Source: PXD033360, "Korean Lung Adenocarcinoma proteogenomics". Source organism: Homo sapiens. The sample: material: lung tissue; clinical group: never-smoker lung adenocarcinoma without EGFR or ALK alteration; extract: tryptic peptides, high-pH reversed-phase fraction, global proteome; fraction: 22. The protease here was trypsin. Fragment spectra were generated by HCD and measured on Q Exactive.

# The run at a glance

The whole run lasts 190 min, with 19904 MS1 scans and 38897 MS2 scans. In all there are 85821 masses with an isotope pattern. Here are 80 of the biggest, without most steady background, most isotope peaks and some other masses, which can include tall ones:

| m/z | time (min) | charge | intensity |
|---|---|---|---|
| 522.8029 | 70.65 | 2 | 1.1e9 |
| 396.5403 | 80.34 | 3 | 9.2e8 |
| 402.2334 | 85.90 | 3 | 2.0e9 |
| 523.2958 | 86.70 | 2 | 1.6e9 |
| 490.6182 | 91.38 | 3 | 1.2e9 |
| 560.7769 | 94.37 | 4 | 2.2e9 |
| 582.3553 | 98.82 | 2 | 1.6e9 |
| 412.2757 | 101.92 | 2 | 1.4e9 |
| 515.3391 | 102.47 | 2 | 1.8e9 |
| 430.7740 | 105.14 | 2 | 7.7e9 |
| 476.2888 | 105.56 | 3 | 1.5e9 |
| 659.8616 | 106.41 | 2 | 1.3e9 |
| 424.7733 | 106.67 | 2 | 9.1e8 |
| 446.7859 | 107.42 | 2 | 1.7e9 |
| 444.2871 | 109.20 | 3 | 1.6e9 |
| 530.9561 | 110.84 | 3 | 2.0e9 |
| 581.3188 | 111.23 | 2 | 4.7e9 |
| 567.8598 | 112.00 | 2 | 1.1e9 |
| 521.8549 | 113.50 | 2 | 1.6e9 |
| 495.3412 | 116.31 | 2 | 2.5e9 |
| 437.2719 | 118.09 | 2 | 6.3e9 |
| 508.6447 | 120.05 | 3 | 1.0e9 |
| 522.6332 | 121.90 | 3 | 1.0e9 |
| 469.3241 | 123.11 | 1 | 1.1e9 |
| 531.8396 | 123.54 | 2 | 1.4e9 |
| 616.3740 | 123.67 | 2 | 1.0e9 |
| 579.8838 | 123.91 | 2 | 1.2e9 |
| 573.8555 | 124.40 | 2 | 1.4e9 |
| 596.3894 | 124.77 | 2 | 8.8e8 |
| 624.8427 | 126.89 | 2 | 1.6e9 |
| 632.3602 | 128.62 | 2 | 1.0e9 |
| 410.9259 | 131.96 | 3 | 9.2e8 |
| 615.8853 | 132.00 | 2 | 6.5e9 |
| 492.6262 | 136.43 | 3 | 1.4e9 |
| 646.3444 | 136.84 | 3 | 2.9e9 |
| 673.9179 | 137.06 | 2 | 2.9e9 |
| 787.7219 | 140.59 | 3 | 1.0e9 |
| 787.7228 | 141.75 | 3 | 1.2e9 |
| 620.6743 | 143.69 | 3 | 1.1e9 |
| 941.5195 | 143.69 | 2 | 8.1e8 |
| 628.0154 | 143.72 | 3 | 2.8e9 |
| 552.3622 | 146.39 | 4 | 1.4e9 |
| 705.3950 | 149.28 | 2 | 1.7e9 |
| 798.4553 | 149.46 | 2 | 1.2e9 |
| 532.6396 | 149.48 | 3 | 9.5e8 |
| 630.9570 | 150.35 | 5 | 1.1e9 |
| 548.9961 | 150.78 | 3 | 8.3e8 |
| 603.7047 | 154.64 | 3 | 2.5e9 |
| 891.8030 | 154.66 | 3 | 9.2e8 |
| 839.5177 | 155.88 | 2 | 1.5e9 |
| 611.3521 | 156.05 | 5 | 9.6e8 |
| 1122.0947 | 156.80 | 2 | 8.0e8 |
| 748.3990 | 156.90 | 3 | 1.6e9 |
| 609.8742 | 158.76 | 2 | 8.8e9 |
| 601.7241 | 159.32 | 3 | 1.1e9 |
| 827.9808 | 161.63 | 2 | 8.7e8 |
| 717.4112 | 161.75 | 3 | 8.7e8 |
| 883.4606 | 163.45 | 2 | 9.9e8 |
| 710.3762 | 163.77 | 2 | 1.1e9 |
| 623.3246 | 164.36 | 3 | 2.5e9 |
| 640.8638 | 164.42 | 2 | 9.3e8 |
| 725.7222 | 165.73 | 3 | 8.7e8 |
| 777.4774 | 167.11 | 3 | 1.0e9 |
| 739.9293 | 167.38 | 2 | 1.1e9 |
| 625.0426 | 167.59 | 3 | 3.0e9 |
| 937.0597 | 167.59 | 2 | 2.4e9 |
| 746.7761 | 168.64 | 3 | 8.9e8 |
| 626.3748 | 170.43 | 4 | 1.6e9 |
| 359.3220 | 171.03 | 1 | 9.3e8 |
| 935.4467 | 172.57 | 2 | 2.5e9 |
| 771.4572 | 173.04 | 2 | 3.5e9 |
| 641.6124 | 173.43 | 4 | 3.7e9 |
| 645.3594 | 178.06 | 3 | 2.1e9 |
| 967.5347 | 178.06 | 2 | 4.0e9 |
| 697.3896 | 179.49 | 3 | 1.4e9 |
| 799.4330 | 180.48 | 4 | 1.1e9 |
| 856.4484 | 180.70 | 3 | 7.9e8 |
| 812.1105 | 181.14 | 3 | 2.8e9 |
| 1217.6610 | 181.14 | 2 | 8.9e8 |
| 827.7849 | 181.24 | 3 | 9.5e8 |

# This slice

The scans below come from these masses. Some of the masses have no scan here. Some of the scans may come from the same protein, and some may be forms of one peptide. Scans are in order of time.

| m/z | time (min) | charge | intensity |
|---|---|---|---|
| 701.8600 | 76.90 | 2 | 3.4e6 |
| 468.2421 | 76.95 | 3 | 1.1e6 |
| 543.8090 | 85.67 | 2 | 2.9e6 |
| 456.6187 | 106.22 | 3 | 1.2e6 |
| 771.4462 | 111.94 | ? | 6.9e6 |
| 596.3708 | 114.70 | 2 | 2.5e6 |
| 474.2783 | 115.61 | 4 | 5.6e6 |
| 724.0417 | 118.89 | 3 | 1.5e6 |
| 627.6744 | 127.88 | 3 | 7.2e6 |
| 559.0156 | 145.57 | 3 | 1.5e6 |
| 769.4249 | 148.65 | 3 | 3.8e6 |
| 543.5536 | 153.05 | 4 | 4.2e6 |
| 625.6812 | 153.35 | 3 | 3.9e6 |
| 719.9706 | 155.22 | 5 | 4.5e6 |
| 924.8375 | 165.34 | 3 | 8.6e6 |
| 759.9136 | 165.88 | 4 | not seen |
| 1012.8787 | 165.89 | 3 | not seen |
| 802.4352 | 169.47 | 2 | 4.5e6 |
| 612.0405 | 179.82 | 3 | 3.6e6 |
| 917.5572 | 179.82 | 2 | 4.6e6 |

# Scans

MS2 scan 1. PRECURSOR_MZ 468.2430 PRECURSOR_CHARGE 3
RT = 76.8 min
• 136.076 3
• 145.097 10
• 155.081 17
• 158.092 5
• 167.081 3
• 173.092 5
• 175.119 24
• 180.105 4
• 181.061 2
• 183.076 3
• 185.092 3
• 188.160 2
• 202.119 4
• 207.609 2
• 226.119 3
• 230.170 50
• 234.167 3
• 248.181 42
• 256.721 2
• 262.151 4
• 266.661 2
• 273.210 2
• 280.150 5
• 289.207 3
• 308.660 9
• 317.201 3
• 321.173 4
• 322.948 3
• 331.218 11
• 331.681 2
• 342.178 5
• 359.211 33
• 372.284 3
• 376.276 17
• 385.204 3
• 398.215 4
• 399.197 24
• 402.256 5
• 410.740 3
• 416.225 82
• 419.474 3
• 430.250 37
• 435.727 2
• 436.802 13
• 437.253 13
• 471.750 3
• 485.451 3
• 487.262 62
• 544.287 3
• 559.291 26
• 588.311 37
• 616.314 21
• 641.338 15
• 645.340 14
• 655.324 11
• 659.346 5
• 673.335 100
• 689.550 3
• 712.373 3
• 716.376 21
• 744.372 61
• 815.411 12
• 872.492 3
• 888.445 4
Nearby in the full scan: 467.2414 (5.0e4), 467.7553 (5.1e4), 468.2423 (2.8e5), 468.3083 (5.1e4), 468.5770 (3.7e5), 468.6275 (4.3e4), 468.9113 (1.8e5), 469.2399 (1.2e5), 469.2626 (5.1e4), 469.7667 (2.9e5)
Proposed peptides: {"(tmt)-EAEGGAATAGPSR": 0.99}
Protein: Vacuolar protein sorting-associated protein 18 homolog (VPS18, Q9P253)
Ion assignments:
175.119  y1
262.151  y2
180.105  y3(2+)
416.225  y4
487.262  y5
588.311  y6
659.346  y7
359.211  b1
430.250  b2
559.291  b3
616.314  b4
673.335  b5
744.372  b6
815.411  b7
158.092  y1-17
342.178  y3-17
398.215  y4-18
399.197  y4-17
641.338  y7-18
321.173  y7-18(2+)
712.373  y8-18
385.204  y9-18(2+)
655.324  b5-18
331.218  a1
402.256  a2
645.340  a5
716.376  a6
145.097  AT-28 internal
155.081  GP internal
167.081  PS-18 internal
173.092  AT internal
185.092  PS internal
226.119  AGP internal
230.170  intact tag

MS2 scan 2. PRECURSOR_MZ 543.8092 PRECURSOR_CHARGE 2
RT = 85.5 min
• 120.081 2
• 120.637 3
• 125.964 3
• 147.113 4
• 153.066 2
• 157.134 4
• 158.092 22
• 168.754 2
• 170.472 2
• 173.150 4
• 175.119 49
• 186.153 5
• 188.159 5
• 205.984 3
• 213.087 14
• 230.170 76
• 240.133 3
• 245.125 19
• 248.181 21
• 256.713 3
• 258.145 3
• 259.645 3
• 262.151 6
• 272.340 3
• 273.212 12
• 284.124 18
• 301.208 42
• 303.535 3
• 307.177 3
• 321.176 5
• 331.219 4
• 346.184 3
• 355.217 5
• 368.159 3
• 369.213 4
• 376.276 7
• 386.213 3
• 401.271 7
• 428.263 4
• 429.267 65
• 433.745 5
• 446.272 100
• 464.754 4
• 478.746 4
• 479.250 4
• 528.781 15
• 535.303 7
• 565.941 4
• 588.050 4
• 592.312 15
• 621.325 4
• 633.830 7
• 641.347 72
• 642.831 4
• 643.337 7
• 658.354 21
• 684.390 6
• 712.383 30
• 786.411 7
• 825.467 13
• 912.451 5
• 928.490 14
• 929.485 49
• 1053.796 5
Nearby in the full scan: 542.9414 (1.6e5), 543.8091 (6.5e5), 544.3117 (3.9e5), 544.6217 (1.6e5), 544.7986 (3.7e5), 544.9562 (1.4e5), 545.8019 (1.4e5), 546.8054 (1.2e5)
Proposed peptides: {"(tmt)-AQPDAISR": 0.99}
Protein: Myotubularin-related protein 5 (SBF1, O95248)
Ion assignments:
175.119  y1
262.151  y2
446.272  y4
658.354  y6
786.411  y7
301.208  b1
429.267  b2
641.347  b4
712.383  b5
825.467  b6
158.092  y1-17
245.125  y2-17
428.263  y4-18
273.212  a1
401.271  a2
684.390  a5
213.087  PD internal
284.124  PDA internal
230.170  intact tag

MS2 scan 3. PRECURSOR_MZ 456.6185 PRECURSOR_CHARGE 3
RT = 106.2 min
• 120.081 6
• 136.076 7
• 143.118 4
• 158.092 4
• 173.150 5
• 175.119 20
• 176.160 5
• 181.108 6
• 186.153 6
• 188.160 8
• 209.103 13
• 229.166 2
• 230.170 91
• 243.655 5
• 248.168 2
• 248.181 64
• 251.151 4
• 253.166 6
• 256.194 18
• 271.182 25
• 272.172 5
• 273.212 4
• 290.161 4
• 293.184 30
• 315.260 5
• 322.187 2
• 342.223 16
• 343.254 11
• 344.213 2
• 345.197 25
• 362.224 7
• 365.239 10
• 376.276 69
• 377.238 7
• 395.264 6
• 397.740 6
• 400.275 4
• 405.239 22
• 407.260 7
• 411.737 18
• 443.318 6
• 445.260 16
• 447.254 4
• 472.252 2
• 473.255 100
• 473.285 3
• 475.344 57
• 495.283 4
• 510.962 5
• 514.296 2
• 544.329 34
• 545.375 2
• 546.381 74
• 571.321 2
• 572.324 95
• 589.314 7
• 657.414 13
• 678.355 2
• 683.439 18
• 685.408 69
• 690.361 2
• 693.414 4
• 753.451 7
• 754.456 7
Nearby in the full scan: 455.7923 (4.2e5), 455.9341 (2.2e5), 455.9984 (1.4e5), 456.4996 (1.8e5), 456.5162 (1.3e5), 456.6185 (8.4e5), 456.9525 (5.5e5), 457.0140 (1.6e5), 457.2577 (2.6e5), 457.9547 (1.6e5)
Proposed peptides: {"(tmt)-DQVLHAVK(tmt)": 0.99}
Protein: Rhotekin-2 (RTKN2, Q8IZC4)
Ion assignments:
376.276  y1
475.344  y2
546.381  y3
683.439  y4
342.223  y4(2+)
345.197  b1
473.255  b2
572.324  b3
685.408  b4
411.737  b5(2+)
447.254  b6(2+)
445.260  a2
544.329  a3
657.414  a4
181.108  HA-28 internal
209.103  HA internal
251.151  LH internal
322.187  LHA internal
230.170  intact tag

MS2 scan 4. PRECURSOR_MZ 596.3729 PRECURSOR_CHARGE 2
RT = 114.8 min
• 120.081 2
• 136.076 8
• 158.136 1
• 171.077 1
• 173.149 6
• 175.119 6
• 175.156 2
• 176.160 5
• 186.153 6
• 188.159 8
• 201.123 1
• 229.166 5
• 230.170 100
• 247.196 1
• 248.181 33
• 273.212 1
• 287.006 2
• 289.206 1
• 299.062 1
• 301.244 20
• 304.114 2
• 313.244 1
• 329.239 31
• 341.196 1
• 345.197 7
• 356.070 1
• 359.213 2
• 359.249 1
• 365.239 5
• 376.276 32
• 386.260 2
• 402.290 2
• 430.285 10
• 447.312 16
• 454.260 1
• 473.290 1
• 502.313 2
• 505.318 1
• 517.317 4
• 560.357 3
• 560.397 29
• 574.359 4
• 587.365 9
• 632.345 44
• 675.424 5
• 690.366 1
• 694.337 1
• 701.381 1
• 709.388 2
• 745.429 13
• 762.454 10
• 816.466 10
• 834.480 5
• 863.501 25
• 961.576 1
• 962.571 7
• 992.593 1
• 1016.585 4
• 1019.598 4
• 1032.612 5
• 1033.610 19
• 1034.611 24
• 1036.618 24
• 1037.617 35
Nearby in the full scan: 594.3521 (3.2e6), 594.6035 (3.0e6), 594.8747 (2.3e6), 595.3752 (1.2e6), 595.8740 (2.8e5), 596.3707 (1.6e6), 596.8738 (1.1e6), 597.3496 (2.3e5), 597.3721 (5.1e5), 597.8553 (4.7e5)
Proposed peptides: {"(tmt)-VTSDLAK(tmt)": 0.99}
Protein: Histone-lysine N-methyltransferase EHMT2 (EHMT2, Q96KQ7)
Ion assignments:
376.276  y1
447.312  y2
560.397  y3
675.424  y4
762.454  y5
863.501  y6
329.239  b1
430.285  b2
517.317  b3
632.345  b4
745.429  b5
816.466  b6
359.249  y1-17
301.244  a1
402.290  a2
587.365  parent-18(2+)
304.114  TSD internal
230.170  intact tag

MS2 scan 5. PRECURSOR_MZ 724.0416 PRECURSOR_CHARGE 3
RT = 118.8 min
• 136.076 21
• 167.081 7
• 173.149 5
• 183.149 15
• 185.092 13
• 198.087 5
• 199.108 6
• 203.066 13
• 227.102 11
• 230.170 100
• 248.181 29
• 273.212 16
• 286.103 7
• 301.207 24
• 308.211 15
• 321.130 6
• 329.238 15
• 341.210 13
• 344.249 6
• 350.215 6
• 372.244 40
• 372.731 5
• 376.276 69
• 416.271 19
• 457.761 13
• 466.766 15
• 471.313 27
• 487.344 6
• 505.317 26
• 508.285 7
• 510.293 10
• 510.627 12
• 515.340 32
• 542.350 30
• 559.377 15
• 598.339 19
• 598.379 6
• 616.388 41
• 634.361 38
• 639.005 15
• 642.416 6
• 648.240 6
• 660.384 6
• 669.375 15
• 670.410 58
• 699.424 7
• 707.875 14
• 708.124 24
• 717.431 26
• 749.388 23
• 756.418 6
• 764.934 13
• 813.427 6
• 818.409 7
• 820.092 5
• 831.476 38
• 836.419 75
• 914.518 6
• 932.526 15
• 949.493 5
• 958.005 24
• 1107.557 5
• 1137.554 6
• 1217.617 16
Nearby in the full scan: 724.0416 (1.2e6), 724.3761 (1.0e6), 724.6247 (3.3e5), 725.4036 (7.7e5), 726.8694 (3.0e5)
Proposed peptides: {"(tmt)-VSVTTNTTDSVSDEEK(tmt)": 0.99}
Protein: Dual E2 ubiquitin-conjugating enzyme/E3 ubiquitin-protein ligase BIRC6 (BIRC6, Q9NR09)
Ion assignments:
376.276  y1
505.317  y2
634.361  y3
749.388  y4
836.419  y5
1137.554  y8
329.238  b1
416.271  b2
515.340  b3
616.388  b4
717.431  b5
831.476  b6
932.526  b7
818.409  y5-18
598.379  b4-18
699.424  b5-18
914.518  b7-18
1217.617  b10-18
487.344  a3
230.170  intact tag

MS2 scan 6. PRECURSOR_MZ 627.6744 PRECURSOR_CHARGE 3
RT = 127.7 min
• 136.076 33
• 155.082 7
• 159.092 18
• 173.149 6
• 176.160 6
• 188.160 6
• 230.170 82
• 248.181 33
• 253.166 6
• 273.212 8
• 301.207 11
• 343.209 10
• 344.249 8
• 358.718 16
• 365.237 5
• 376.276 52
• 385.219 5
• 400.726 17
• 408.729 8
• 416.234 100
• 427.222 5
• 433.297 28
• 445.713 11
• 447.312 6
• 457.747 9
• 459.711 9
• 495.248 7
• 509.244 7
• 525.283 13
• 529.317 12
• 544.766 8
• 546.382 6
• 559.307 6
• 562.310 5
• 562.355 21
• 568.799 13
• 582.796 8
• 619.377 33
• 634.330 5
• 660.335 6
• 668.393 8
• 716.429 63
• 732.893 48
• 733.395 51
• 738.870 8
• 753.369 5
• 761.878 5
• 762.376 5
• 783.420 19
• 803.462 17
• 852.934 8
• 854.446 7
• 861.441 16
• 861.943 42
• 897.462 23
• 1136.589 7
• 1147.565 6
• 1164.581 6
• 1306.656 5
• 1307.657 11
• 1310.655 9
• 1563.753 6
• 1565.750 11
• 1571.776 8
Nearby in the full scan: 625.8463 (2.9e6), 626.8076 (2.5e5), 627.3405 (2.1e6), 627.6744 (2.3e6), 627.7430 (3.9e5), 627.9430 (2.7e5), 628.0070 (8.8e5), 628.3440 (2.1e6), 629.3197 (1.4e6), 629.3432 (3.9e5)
Proposed peptides: {"(tmt)-ADLRDNYSPGWK(tmt) picked at isotope +1": 0.99}
Protein: Bifunctional glutamate/proline--tRNA ligase (EPRS1, P07814)
Ion assignments:
376.276  y1
562.355  y2
619.377  y3
716.429  y4
358.718  y4(2+)
803.462  y5
732.893  y10(2+)
301.207  b1
416.234  b2
529.317  b3
343.209  b4(2+)
400.726  b5(2+)
457.747  b6(2+)
1164.581  b8
582.796  b8(2+)
668.393  b4-17
783.420  b5-17
897.462  b6-17
1147.565  b8-17
273.212  a1
1136.589  a8
155.082  PG internal
385.219  DLR internal
136.076  Y immonium
159.092  W immonium
230.170  intact tag
733.395  y10(2+) 13C

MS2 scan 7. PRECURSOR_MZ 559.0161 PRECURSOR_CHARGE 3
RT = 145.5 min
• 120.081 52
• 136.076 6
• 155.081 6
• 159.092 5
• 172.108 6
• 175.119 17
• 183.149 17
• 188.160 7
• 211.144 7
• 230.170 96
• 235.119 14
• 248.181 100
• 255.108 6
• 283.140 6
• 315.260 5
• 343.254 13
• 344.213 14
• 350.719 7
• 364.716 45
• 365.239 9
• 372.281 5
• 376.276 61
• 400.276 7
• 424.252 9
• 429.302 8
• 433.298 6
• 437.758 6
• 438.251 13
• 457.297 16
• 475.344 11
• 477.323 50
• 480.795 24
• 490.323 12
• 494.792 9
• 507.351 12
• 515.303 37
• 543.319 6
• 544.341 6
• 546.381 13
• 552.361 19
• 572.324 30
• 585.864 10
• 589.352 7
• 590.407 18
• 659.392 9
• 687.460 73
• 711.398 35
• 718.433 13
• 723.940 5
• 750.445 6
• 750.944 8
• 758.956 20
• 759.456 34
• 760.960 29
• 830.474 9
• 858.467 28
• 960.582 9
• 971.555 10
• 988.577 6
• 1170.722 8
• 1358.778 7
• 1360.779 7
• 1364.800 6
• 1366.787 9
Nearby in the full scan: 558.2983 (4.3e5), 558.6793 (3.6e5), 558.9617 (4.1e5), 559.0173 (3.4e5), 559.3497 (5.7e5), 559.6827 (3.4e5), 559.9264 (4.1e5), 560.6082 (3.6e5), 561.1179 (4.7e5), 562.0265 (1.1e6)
Proposed peptides: {"(tmt)-NIDRFIPITK(tmt)": 0.99}
Protein: Protein YIF1B (YIF1B, Q5BJH7)
Ion assignments:
376.276  y1
477.323  y2
590.407  y3
687.460  y4
552.361  y7(2+)
344.213  b1
457.297  b2
572.324  b3
364.716  b4(2+)
438.251  b5(2+)
988.577  b6
494.792  b6(2+)
543.319  b7(2+)
711.398  b4-17
858.467  b5-17
971.555  b6-17
429.302  a2
960.582  a6
183.149  IP-28 internal
211.144  IP internal
120.081  F immonium
230.170  intact tag

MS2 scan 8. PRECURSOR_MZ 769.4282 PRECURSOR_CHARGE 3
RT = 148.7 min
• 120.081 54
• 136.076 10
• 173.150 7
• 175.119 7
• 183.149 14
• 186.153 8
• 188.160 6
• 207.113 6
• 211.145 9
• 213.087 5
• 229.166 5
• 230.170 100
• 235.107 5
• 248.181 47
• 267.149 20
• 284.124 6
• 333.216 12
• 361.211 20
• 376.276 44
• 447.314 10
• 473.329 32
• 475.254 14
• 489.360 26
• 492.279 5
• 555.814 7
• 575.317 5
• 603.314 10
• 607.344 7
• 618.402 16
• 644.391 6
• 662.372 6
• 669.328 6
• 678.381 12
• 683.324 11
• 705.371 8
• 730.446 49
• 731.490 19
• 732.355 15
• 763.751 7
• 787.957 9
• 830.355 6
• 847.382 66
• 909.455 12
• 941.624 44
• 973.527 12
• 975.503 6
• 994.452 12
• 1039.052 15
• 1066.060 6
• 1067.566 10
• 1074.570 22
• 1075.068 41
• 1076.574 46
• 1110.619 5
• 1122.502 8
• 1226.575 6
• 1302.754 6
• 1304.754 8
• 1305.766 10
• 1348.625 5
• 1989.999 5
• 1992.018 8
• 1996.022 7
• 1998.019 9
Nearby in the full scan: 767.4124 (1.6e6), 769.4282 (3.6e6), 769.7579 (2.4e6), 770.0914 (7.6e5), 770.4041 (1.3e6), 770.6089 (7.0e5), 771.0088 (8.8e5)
Proposed peptides: {"(tmt)-MNQEDFQSRPILELK(tmt)": 0.90}
Protein: Engulfment and cell motility protein 1 (ELMO1, Q92556)
Ion assignments:
376.276  y1
489.360  y2
618.402  y3
731.490  y4
941.624  y6
730.446  y10(2+)
787.957  y11(2+)
973.527  y14(2+)
361.211  b1
475.254  b2
603.314  b3
732.355  b4
847.382  b5
994.452  b6
1122.502  b7
683.324  b9(2+)
909.455  b13(2+)
830.355  b5-17
1348.625  b9-17
333.216  a1
575.317  a3
763.751  parent-17(3+)
183.149  PI-28 internal
211.145  PI internal
120.081  F immonium
230.170  intact tag

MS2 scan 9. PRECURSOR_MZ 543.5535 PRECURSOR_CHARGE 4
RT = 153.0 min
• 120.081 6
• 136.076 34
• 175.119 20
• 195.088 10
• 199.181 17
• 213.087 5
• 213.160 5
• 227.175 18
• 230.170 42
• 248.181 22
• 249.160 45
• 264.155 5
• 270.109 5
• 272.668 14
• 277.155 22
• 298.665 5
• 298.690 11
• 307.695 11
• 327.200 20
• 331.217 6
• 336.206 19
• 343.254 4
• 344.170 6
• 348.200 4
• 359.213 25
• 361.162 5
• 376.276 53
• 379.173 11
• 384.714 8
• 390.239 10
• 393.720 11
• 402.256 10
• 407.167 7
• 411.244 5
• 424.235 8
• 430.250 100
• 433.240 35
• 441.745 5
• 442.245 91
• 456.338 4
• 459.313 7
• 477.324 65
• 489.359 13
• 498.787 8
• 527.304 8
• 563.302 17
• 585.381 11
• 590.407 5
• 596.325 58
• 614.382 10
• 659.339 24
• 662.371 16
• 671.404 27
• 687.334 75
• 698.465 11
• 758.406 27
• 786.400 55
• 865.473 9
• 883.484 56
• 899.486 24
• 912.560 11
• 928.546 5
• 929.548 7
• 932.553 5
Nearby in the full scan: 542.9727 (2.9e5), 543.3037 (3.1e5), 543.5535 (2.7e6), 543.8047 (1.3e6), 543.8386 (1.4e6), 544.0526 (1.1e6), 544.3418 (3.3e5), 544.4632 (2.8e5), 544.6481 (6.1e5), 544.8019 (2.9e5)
Proposed peptides: {"(tmt)-EAPC(cam)VLIYIPDGHTK(tmt)": 0.99}
Protein: Bifunctional glutamate/proline--tRNA ligase (EPRS1, P07814)
Ion assignments:
376.276  y1
477.324  y2
614.382  y3
307.695  y3(2+)
671.404  y4
336.206  y4(2+)
393.720  y5(2+)
883.484  y6
442.245  y6(2+)
498.787  y7(2+)
359.213  b1
430.250  b2
527.304  b3
687.334  b4
786.400  b5
899.486  b6
459.313  y2-18
298.690  y3-18(2+)
327.200  y4-18(2+)
384.714  y5-18(2+)
865.473  y6-18
433.240  y6-18(2+)
331.217  a1
402.256  a2
659.339  a4
758.406  a5
195.088  GH internal
199.181  LI-28 internal
213.087  PD internal
213.160  VL internal
227.175  LI internal
249.160  IY-28 internal
270.109  PDG internal
277.155  IY internal
390.239  LIY internal
407.167  PDGH internal
136.076  Y immonium
230.170  intact tag

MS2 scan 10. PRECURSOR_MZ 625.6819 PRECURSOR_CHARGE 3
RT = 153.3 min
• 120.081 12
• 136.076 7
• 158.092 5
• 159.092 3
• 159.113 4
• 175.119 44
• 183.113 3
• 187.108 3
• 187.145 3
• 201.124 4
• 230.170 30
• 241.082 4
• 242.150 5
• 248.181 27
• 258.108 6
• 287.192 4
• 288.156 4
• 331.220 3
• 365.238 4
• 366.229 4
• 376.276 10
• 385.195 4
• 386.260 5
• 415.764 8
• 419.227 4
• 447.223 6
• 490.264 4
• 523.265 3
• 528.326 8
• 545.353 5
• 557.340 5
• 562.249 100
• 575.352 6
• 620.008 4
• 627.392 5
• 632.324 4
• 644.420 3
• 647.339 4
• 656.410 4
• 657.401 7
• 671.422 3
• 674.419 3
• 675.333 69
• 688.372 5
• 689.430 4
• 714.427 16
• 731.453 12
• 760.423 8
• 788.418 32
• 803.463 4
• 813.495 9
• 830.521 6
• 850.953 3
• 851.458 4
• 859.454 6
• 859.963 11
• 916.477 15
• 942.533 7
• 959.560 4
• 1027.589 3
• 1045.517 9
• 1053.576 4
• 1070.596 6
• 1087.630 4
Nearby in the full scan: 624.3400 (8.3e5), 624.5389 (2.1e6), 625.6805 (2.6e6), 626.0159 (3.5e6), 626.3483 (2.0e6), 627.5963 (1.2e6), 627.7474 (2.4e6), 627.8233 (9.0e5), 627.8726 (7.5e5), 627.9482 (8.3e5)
Proposed peptides: {"(tmt)-GC(cam)DLLQEVSVTIRR": 0.99}
Protein: Dual E2 ubiquitin-conjugating enzyme/E3 ubiquitin-protein ligase BIRC6 (BIRC6, Q9NR09)
Ion assignments:
175.119  y1
331.220  y2
545.353  y4
644.420  y5
731.453  y6
366.229  y6(2+)
830.521  y7
415.764  y7(2+)
959.560  y8
1087.630  y9
657.401  y11(2+)
287.192  b1
447.223  b2
562.249  b3
675.333  b4
788.418  b5
916.477  b6
1045.517  b7
158.092  y1-17
528.326  y4-17
627.392  y5-17
714.427  y6-17
813.495  y7-17
942.533  y8-17
1070.596  y9-17
419.227  a2
647.339  a4
760.423  a5
620.008  parent-17(3+)
159.113  VS-28 internal
183.113  VT-18 internal
187.108  VS internal
201.124  VT internal
242.150  LQ internal
258.108  QE internal
288.156  SVT internal
230.170  intact tag

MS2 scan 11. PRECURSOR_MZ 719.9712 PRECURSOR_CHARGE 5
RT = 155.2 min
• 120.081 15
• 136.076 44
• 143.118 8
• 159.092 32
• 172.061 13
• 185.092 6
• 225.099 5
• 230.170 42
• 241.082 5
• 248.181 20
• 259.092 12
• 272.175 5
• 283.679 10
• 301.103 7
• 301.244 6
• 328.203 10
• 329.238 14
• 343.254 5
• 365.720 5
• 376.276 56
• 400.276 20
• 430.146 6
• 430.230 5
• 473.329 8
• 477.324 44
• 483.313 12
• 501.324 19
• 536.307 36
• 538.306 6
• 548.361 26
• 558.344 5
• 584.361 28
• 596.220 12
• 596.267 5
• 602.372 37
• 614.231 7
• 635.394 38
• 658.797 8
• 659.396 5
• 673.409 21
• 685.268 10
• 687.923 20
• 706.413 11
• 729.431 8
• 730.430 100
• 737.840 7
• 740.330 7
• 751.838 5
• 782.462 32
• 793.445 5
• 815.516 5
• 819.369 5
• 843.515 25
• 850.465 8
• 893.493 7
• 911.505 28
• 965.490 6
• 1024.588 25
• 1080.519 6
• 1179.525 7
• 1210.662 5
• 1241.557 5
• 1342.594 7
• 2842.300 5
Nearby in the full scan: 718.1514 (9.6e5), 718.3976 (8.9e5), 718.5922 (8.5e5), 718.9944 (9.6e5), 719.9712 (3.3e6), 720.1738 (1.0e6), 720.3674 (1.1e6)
Proposed peptides: {"(tmt)-VATTAGLYGSNLM(ox)EHTEIDHWLEFSATK(tmt)": 0.99}
Protein: Bifunctional glutamate/proline--tRNA ligase (EPRS1, P07814)
Ion assignments:
376.276  y1
477.324  y2
548.361  y3
635.394  y4
782.462  y5
911.505  y6
1024.588  y7
1210.662  y8
329.238  b1
400.276  b2
501.324  b3
602.372  b4
673.409  b5
730.430  b6
843.515  b7
893.493  y6-18
483.313  b3-18
584.361  b4-18
301.244  a1
473.329  a3
815.516  a7
120.081  F immonium
136.076  Y immonium
159.092  W immonium
230.170  intact tag

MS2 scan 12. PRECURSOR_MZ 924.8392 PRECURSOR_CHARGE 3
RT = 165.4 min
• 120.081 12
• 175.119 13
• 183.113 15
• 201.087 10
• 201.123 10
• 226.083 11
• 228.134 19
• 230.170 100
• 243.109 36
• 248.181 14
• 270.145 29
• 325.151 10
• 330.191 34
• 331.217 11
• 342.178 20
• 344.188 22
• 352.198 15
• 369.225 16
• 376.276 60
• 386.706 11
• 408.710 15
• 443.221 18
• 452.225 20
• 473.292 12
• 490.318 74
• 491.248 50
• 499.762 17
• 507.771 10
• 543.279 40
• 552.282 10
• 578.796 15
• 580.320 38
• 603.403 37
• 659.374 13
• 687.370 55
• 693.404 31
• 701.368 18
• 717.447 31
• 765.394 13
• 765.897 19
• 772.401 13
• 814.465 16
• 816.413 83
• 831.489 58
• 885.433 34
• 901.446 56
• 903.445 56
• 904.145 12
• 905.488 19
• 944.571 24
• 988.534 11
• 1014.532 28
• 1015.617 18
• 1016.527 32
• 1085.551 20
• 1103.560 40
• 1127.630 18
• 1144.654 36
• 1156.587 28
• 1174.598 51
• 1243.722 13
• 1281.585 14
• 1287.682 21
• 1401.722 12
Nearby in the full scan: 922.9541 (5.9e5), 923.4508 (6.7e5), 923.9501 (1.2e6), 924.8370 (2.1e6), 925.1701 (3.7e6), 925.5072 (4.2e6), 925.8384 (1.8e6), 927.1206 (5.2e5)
Proposed peptides: {"(tmt)-TC(cam)PVESLSAINQVEALNNLNK(tmt)": 0.99}
Protein: Dual E2 ubiquitin-conjugating enzyme/E3 ubiquitin-protein ligase BIRC6 (BIRC6, Q9NR09)
Ion assignments:
376.276  y1
490.318  y2
603.403  y3
717.447  y4
831.489  y5
944.571  y6
1015.617  y7
1144.654  y8
1243.722  y9
331.217  b1
491.248  b2
687.370  b4
816.413  b5
903.445  b6
1016.527  b7
1103.560  b8
1174.598  b9
1287.682  b10
1401.722  b11
473.292  y2-17
814.465  y5-17
1127.630  y8-17
885.433  b6-18
1085.551  b8-18
1156.587  b9-18
659.374  a4
988.534  a7
183.113  SL-18 internal
201.087  EA internal
201.123  SL internal
228.134  IN internal
243.109  NQ internal
342.178  NQV internal
230.170  intact tag

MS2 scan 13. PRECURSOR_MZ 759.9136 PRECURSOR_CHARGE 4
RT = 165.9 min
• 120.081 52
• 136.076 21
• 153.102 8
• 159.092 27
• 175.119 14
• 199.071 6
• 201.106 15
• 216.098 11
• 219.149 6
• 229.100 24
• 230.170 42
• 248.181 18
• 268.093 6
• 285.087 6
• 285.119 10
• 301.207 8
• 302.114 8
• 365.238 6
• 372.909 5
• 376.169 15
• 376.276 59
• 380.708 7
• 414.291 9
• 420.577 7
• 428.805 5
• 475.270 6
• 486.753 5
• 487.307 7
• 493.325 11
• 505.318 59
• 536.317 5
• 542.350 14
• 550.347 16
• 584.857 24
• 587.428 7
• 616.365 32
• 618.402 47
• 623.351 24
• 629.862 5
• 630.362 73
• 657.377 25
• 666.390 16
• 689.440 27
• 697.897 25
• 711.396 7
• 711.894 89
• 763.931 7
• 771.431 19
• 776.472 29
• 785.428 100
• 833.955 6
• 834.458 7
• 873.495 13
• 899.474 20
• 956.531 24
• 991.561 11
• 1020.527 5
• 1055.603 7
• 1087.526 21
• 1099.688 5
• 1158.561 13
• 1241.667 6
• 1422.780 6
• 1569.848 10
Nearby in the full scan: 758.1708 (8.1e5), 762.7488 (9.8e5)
Proposed peptides: {"(tmt)-K(tmt)LGVENC(cam)YFPMFVSQSALEK(tmt) picked at isotope +2": 0.99}
Protein: Bifunctional glutamate/proline--tRNA ligase (EPRS1, P07814)
Ion assignments:
376.276  y1
505.318  y2
618.402  y3
689.440  y4
776.472  y5
991.561  y7
587.428  b1
428.805  b4(2+)
493.325  b5(2+)
1099.688  b6
550.347  b6(2+)
630.362  b7(2+)
1422.780  b8
711.894  b8(2+)
1569.848  b9
785.428  b9(2+)
833.955  b10(2+)
899.474  b11(2+)
487.307  y2-18
201.106  PM-28 internal
216.098  SQ internal
229.100  PM internal
376.169  FPM internal
120.081  F immonium
136.076  Y immonium
230.170  intact tag
834.458  b10(2+) 13C

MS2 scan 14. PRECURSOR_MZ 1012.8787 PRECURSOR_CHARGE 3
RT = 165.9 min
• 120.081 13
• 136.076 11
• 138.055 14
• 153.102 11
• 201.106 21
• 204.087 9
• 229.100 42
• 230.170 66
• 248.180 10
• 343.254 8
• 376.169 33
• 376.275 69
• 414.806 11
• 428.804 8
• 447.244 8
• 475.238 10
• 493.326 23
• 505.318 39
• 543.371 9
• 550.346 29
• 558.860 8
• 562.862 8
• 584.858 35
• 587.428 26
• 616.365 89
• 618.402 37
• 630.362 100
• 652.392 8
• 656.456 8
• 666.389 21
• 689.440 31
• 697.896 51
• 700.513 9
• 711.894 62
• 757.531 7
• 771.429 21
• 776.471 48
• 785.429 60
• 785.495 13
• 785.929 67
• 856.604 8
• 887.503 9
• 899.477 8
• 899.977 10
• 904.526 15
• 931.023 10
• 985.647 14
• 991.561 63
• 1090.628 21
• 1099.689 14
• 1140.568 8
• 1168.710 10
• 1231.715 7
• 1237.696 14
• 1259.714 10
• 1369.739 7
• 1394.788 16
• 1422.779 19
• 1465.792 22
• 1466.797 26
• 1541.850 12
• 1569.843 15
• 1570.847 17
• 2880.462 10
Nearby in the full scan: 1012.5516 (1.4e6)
Proposed peptides: {"(tmt)-K(tmt)LGVENC(cam)YFPMFVSQSALEK(tmt) picked at isotope +2": 0.90}
Protein: Bifunctional glutamate/proline--tRNA ligase (EPRS1, P07814)
Ion assignments:
376.275  y1
505.318  y2
618.402  y3
689.440  y4
776.471  y5
904.526  y6
991.561  y7
1090.628  y8
1237.696  y9
1465.792  y11
587.428  b1
700.513  b2
757.531  b3
856.604  b4
428.804  b4(2+)
985.647  b5
493.326  b5(2+)
1099.689  b6
550.346  b6(2+)
1259.714  b7
630.362  b7(2+)
1422.779  b8
711.894  b8(2+)
1569.843  b9
785.429  b9(2+)
899.477  b11(2+)
887.503  y6-17
1231.715  a7
1394.788  a8
1541.850  a9
201.106  PM-28 internal
229.100  PM internal
376.169  FPM internal
475.238  PMFV internal
120.081  F immonium
136.076  Y immonium
230.170  intact tag
785.929  b9(2+) 13C
899.977  b11(2+) 13C
1466.797  y11 13C
1570.847  b9 13C

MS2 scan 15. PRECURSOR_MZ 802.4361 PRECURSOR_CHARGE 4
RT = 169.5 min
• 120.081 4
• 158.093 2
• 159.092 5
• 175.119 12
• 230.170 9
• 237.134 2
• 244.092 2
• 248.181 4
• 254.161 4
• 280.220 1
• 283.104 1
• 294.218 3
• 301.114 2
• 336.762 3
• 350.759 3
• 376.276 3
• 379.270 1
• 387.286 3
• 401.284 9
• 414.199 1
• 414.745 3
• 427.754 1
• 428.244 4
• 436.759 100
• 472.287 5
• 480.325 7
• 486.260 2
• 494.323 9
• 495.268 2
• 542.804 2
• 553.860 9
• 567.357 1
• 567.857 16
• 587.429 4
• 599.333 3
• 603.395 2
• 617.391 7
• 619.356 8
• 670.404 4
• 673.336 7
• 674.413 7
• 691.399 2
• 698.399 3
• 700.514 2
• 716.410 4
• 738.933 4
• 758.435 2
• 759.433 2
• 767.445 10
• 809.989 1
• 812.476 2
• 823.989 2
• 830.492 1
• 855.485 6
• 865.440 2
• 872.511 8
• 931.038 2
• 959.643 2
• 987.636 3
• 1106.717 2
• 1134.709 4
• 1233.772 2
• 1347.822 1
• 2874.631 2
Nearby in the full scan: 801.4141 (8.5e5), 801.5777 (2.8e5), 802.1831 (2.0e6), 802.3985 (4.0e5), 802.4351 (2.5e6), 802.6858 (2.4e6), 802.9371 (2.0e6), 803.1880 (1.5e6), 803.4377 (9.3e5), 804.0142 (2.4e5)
Proposed peptides: {"(tmt)-K(tmt)LTWFVNEGLVDGWDDPRFPTVR picked at isotope +1": 0.99}
Protein: Bifunctional glutamate/proline--tRNA ligase (EPRS1, P07814)
Ion assignments:
175.119  y1
472.287  y4
619.356  y5
872.511  y7
436.759  y7(2+)
673.336  y11(2+)
865.440  y15(2+)
587.429  b1
294.218  b1(2+)
700.514  b2
350.759  b2(2+)
401.284  b3(2+)
987.636  b4
494.323  b4(2+)
1134.709  b5
567.857  b5(2+)
1233.772  b6
617.391  b6(2+)
1347.822  b7
674.413  b7(2+)
738.933  b8(2+)
767.445  b9(2+)
823.989  b10(2+)
931.038  b12(2+)
158.093  y1-17
758.435  y6-17
855.485  y7-17
427.754  y7-18(2+)
428.244  y7-17(2+)
959.643  a4
1106.717  a5
244.092  NE internal
254.161  PR internal
283.104  NEG-18 internal
301.114  NEG internal
414.199  NEGL internal
599.333  PRFPT internal
698.399  PRFPTV internal
120.081  F immonium
159.092  W immonium
230.170  intact tag
759.433  y6-17 13C

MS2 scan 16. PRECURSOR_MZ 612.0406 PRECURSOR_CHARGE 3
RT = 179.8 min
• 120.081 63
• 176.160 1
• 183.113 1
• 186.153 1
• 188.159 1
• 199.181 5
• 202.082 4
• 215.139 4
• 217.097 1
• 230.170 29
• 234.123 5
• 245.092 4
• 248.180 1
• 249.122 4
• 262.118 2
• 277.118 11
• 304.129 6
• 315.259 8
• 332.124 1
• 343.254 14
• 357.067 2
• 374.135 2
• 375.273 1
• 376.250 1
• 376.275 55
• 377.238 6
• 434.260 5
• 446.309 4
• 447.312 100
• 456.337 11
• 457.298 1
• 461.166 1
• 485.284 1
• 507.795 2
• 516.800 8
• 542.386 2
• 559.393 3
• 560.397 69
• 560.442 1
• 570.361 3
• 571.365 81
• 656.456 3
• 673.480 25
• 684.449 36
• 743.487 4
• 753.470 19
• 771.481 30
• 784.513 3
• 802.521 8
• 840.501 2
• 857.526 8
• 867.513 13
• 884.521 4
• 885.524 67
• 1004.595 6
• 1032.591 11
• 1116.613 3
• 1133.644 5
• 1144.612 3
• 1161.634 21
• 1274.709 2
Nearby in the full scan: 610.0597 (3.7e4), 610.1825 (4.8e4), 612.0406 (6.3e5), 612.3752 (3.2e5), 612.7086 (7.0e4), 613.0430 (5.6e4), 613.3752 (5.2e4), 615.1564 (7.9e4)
Proposed peptides: {"(tmt)-ILDLSNFEILAK(tmt)": 0.99}
Protein: Dual E2 ubiquitin-conjugating enzyme/E3 ubiquitin-protein ligase BIRC6 (BIRC6, Q9NR09)
Ion assignments:
376.275  y1
447.312  y2
560.397  y3
673.480  y4
802.521  y5
343.254  b1
456.337  b2
571.365  b3
684.449  b4
771.481  b5
885.524  b6
1032.591  b7
1161.634  b8
1274.709  b9
542.386  y3-18
656.456  y4-17
784.513  y5-18
1133.644  y8-17
753.470  b5-18
867.513  b6-18
1144.612  b8-17
315.259  a1
743.487  a5
857.526  a6
1004.595  a7
202.082  SN internal
234.123  NF-28 internal
249.122  FE-28 internal
262.118  NF internal
277.118  FE internal
120.081  F immonium
230.170  intact tag

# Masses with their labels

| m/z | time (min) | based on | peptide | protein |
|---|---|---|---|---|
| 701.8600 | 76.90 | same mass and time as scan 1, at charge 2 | (tmt)-EAEGGAATAGPSR | VPS18 |
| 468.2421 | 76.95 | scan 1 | (tmt)-EAEGGAATAGPSR | VPS18 |
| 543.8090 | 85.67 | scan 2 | (tmt)-AQPDAISR | SBF1 |
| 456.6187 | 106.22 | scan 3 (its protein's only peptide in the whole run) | (tmt)-DQVLHAVK(tmt) | RTKN2 (rests on one peptide) |
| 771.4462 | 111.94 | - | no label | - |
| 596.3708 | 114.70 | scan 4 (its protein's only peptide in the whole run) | (tmt)-VTSDLAK(tmt) | EHMT2 (rests on one peptide) |
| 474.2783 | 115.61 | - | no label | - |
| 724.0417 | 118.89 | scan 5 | (tmt)-VSVTTNTTDSVSDEEK(tmt) | BIRC6 |
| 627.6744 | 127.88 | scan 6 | (tmt)-ADLRDNYSPGWK(tmt) picked at isotope +1 | EPRS1 |
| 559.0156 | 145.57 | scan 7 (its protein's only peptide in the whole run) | (tmt)-NIDRFIPITK(tmt) | YIF1B (rests on one peptide) |
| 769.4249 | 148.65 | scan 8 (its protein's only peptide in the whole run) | (tmt)-MNQEDFQSRPILELK(tmt) | ELMO1 (rests on one peptide) |
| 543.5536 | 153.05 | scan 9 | (tmt)-EAPC(cam)VLIYIPDGHTK(tmt) | EPRS1 |
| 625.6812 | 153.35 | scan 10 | (tmt)-GC(cam)DLLQEVSVTIRR | BIRC6 |
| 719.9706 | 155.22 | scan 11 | (tmt)-VATTAGLYGSNLM(ox)EHTEIDHWLEFSATK(tmt) | EPRS1 |
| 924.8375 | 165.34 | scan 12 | (tmt)-TC(cam)PVESLSAINQVEALNNLNK(tmt) | BIRC6 |
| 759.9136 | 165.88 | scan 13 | (tmt)-K(tmt)LGVENC(cam)YFPMFVSQSALEK(tmt) picked at isotope +2 | EPRS1 |
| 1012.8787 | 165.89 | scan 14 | (tmt)-K(tmt)LGVENC(cam)YFPMFVSQSALEK(tmt) picked at isotope +2 | EPRS1 |
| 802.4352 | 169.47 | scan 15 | (tmt)-K(tmt)LTWFVNEGLVDGWDDPRFPTVR picked at isotope +1 | EPRS1 |
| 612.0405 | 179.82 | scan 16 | (tmt)-ILDLSNFEILAK(tmt) | BIRC6 |
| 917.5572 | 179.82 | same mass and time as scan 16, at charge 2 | (tmt)-ILDLSNFEILAK(tmt) | BIRC6 |

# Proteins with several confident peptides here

- Scans 5, 10, 12 and 16: 4 peptides of Dual E2 ubiquitin-conjugating enzyme/E3 ubiquitin-protein ligase BIRC6 (BIRC6, Q9NR09). These scans cover residues 751-771, 914-925, 1292-1305 and 2944-2959 of its 4857 residues.
- Scans 6, 9, 11, 13, 14 and 15: 5 peptides of Bifunctional glutamate/proline--tRNA ligase (EPRS1, P07814). These scans cover residues 61-88, 437-459, 694-708, 1070-1089 and 1343-1354 of its 1512 residues.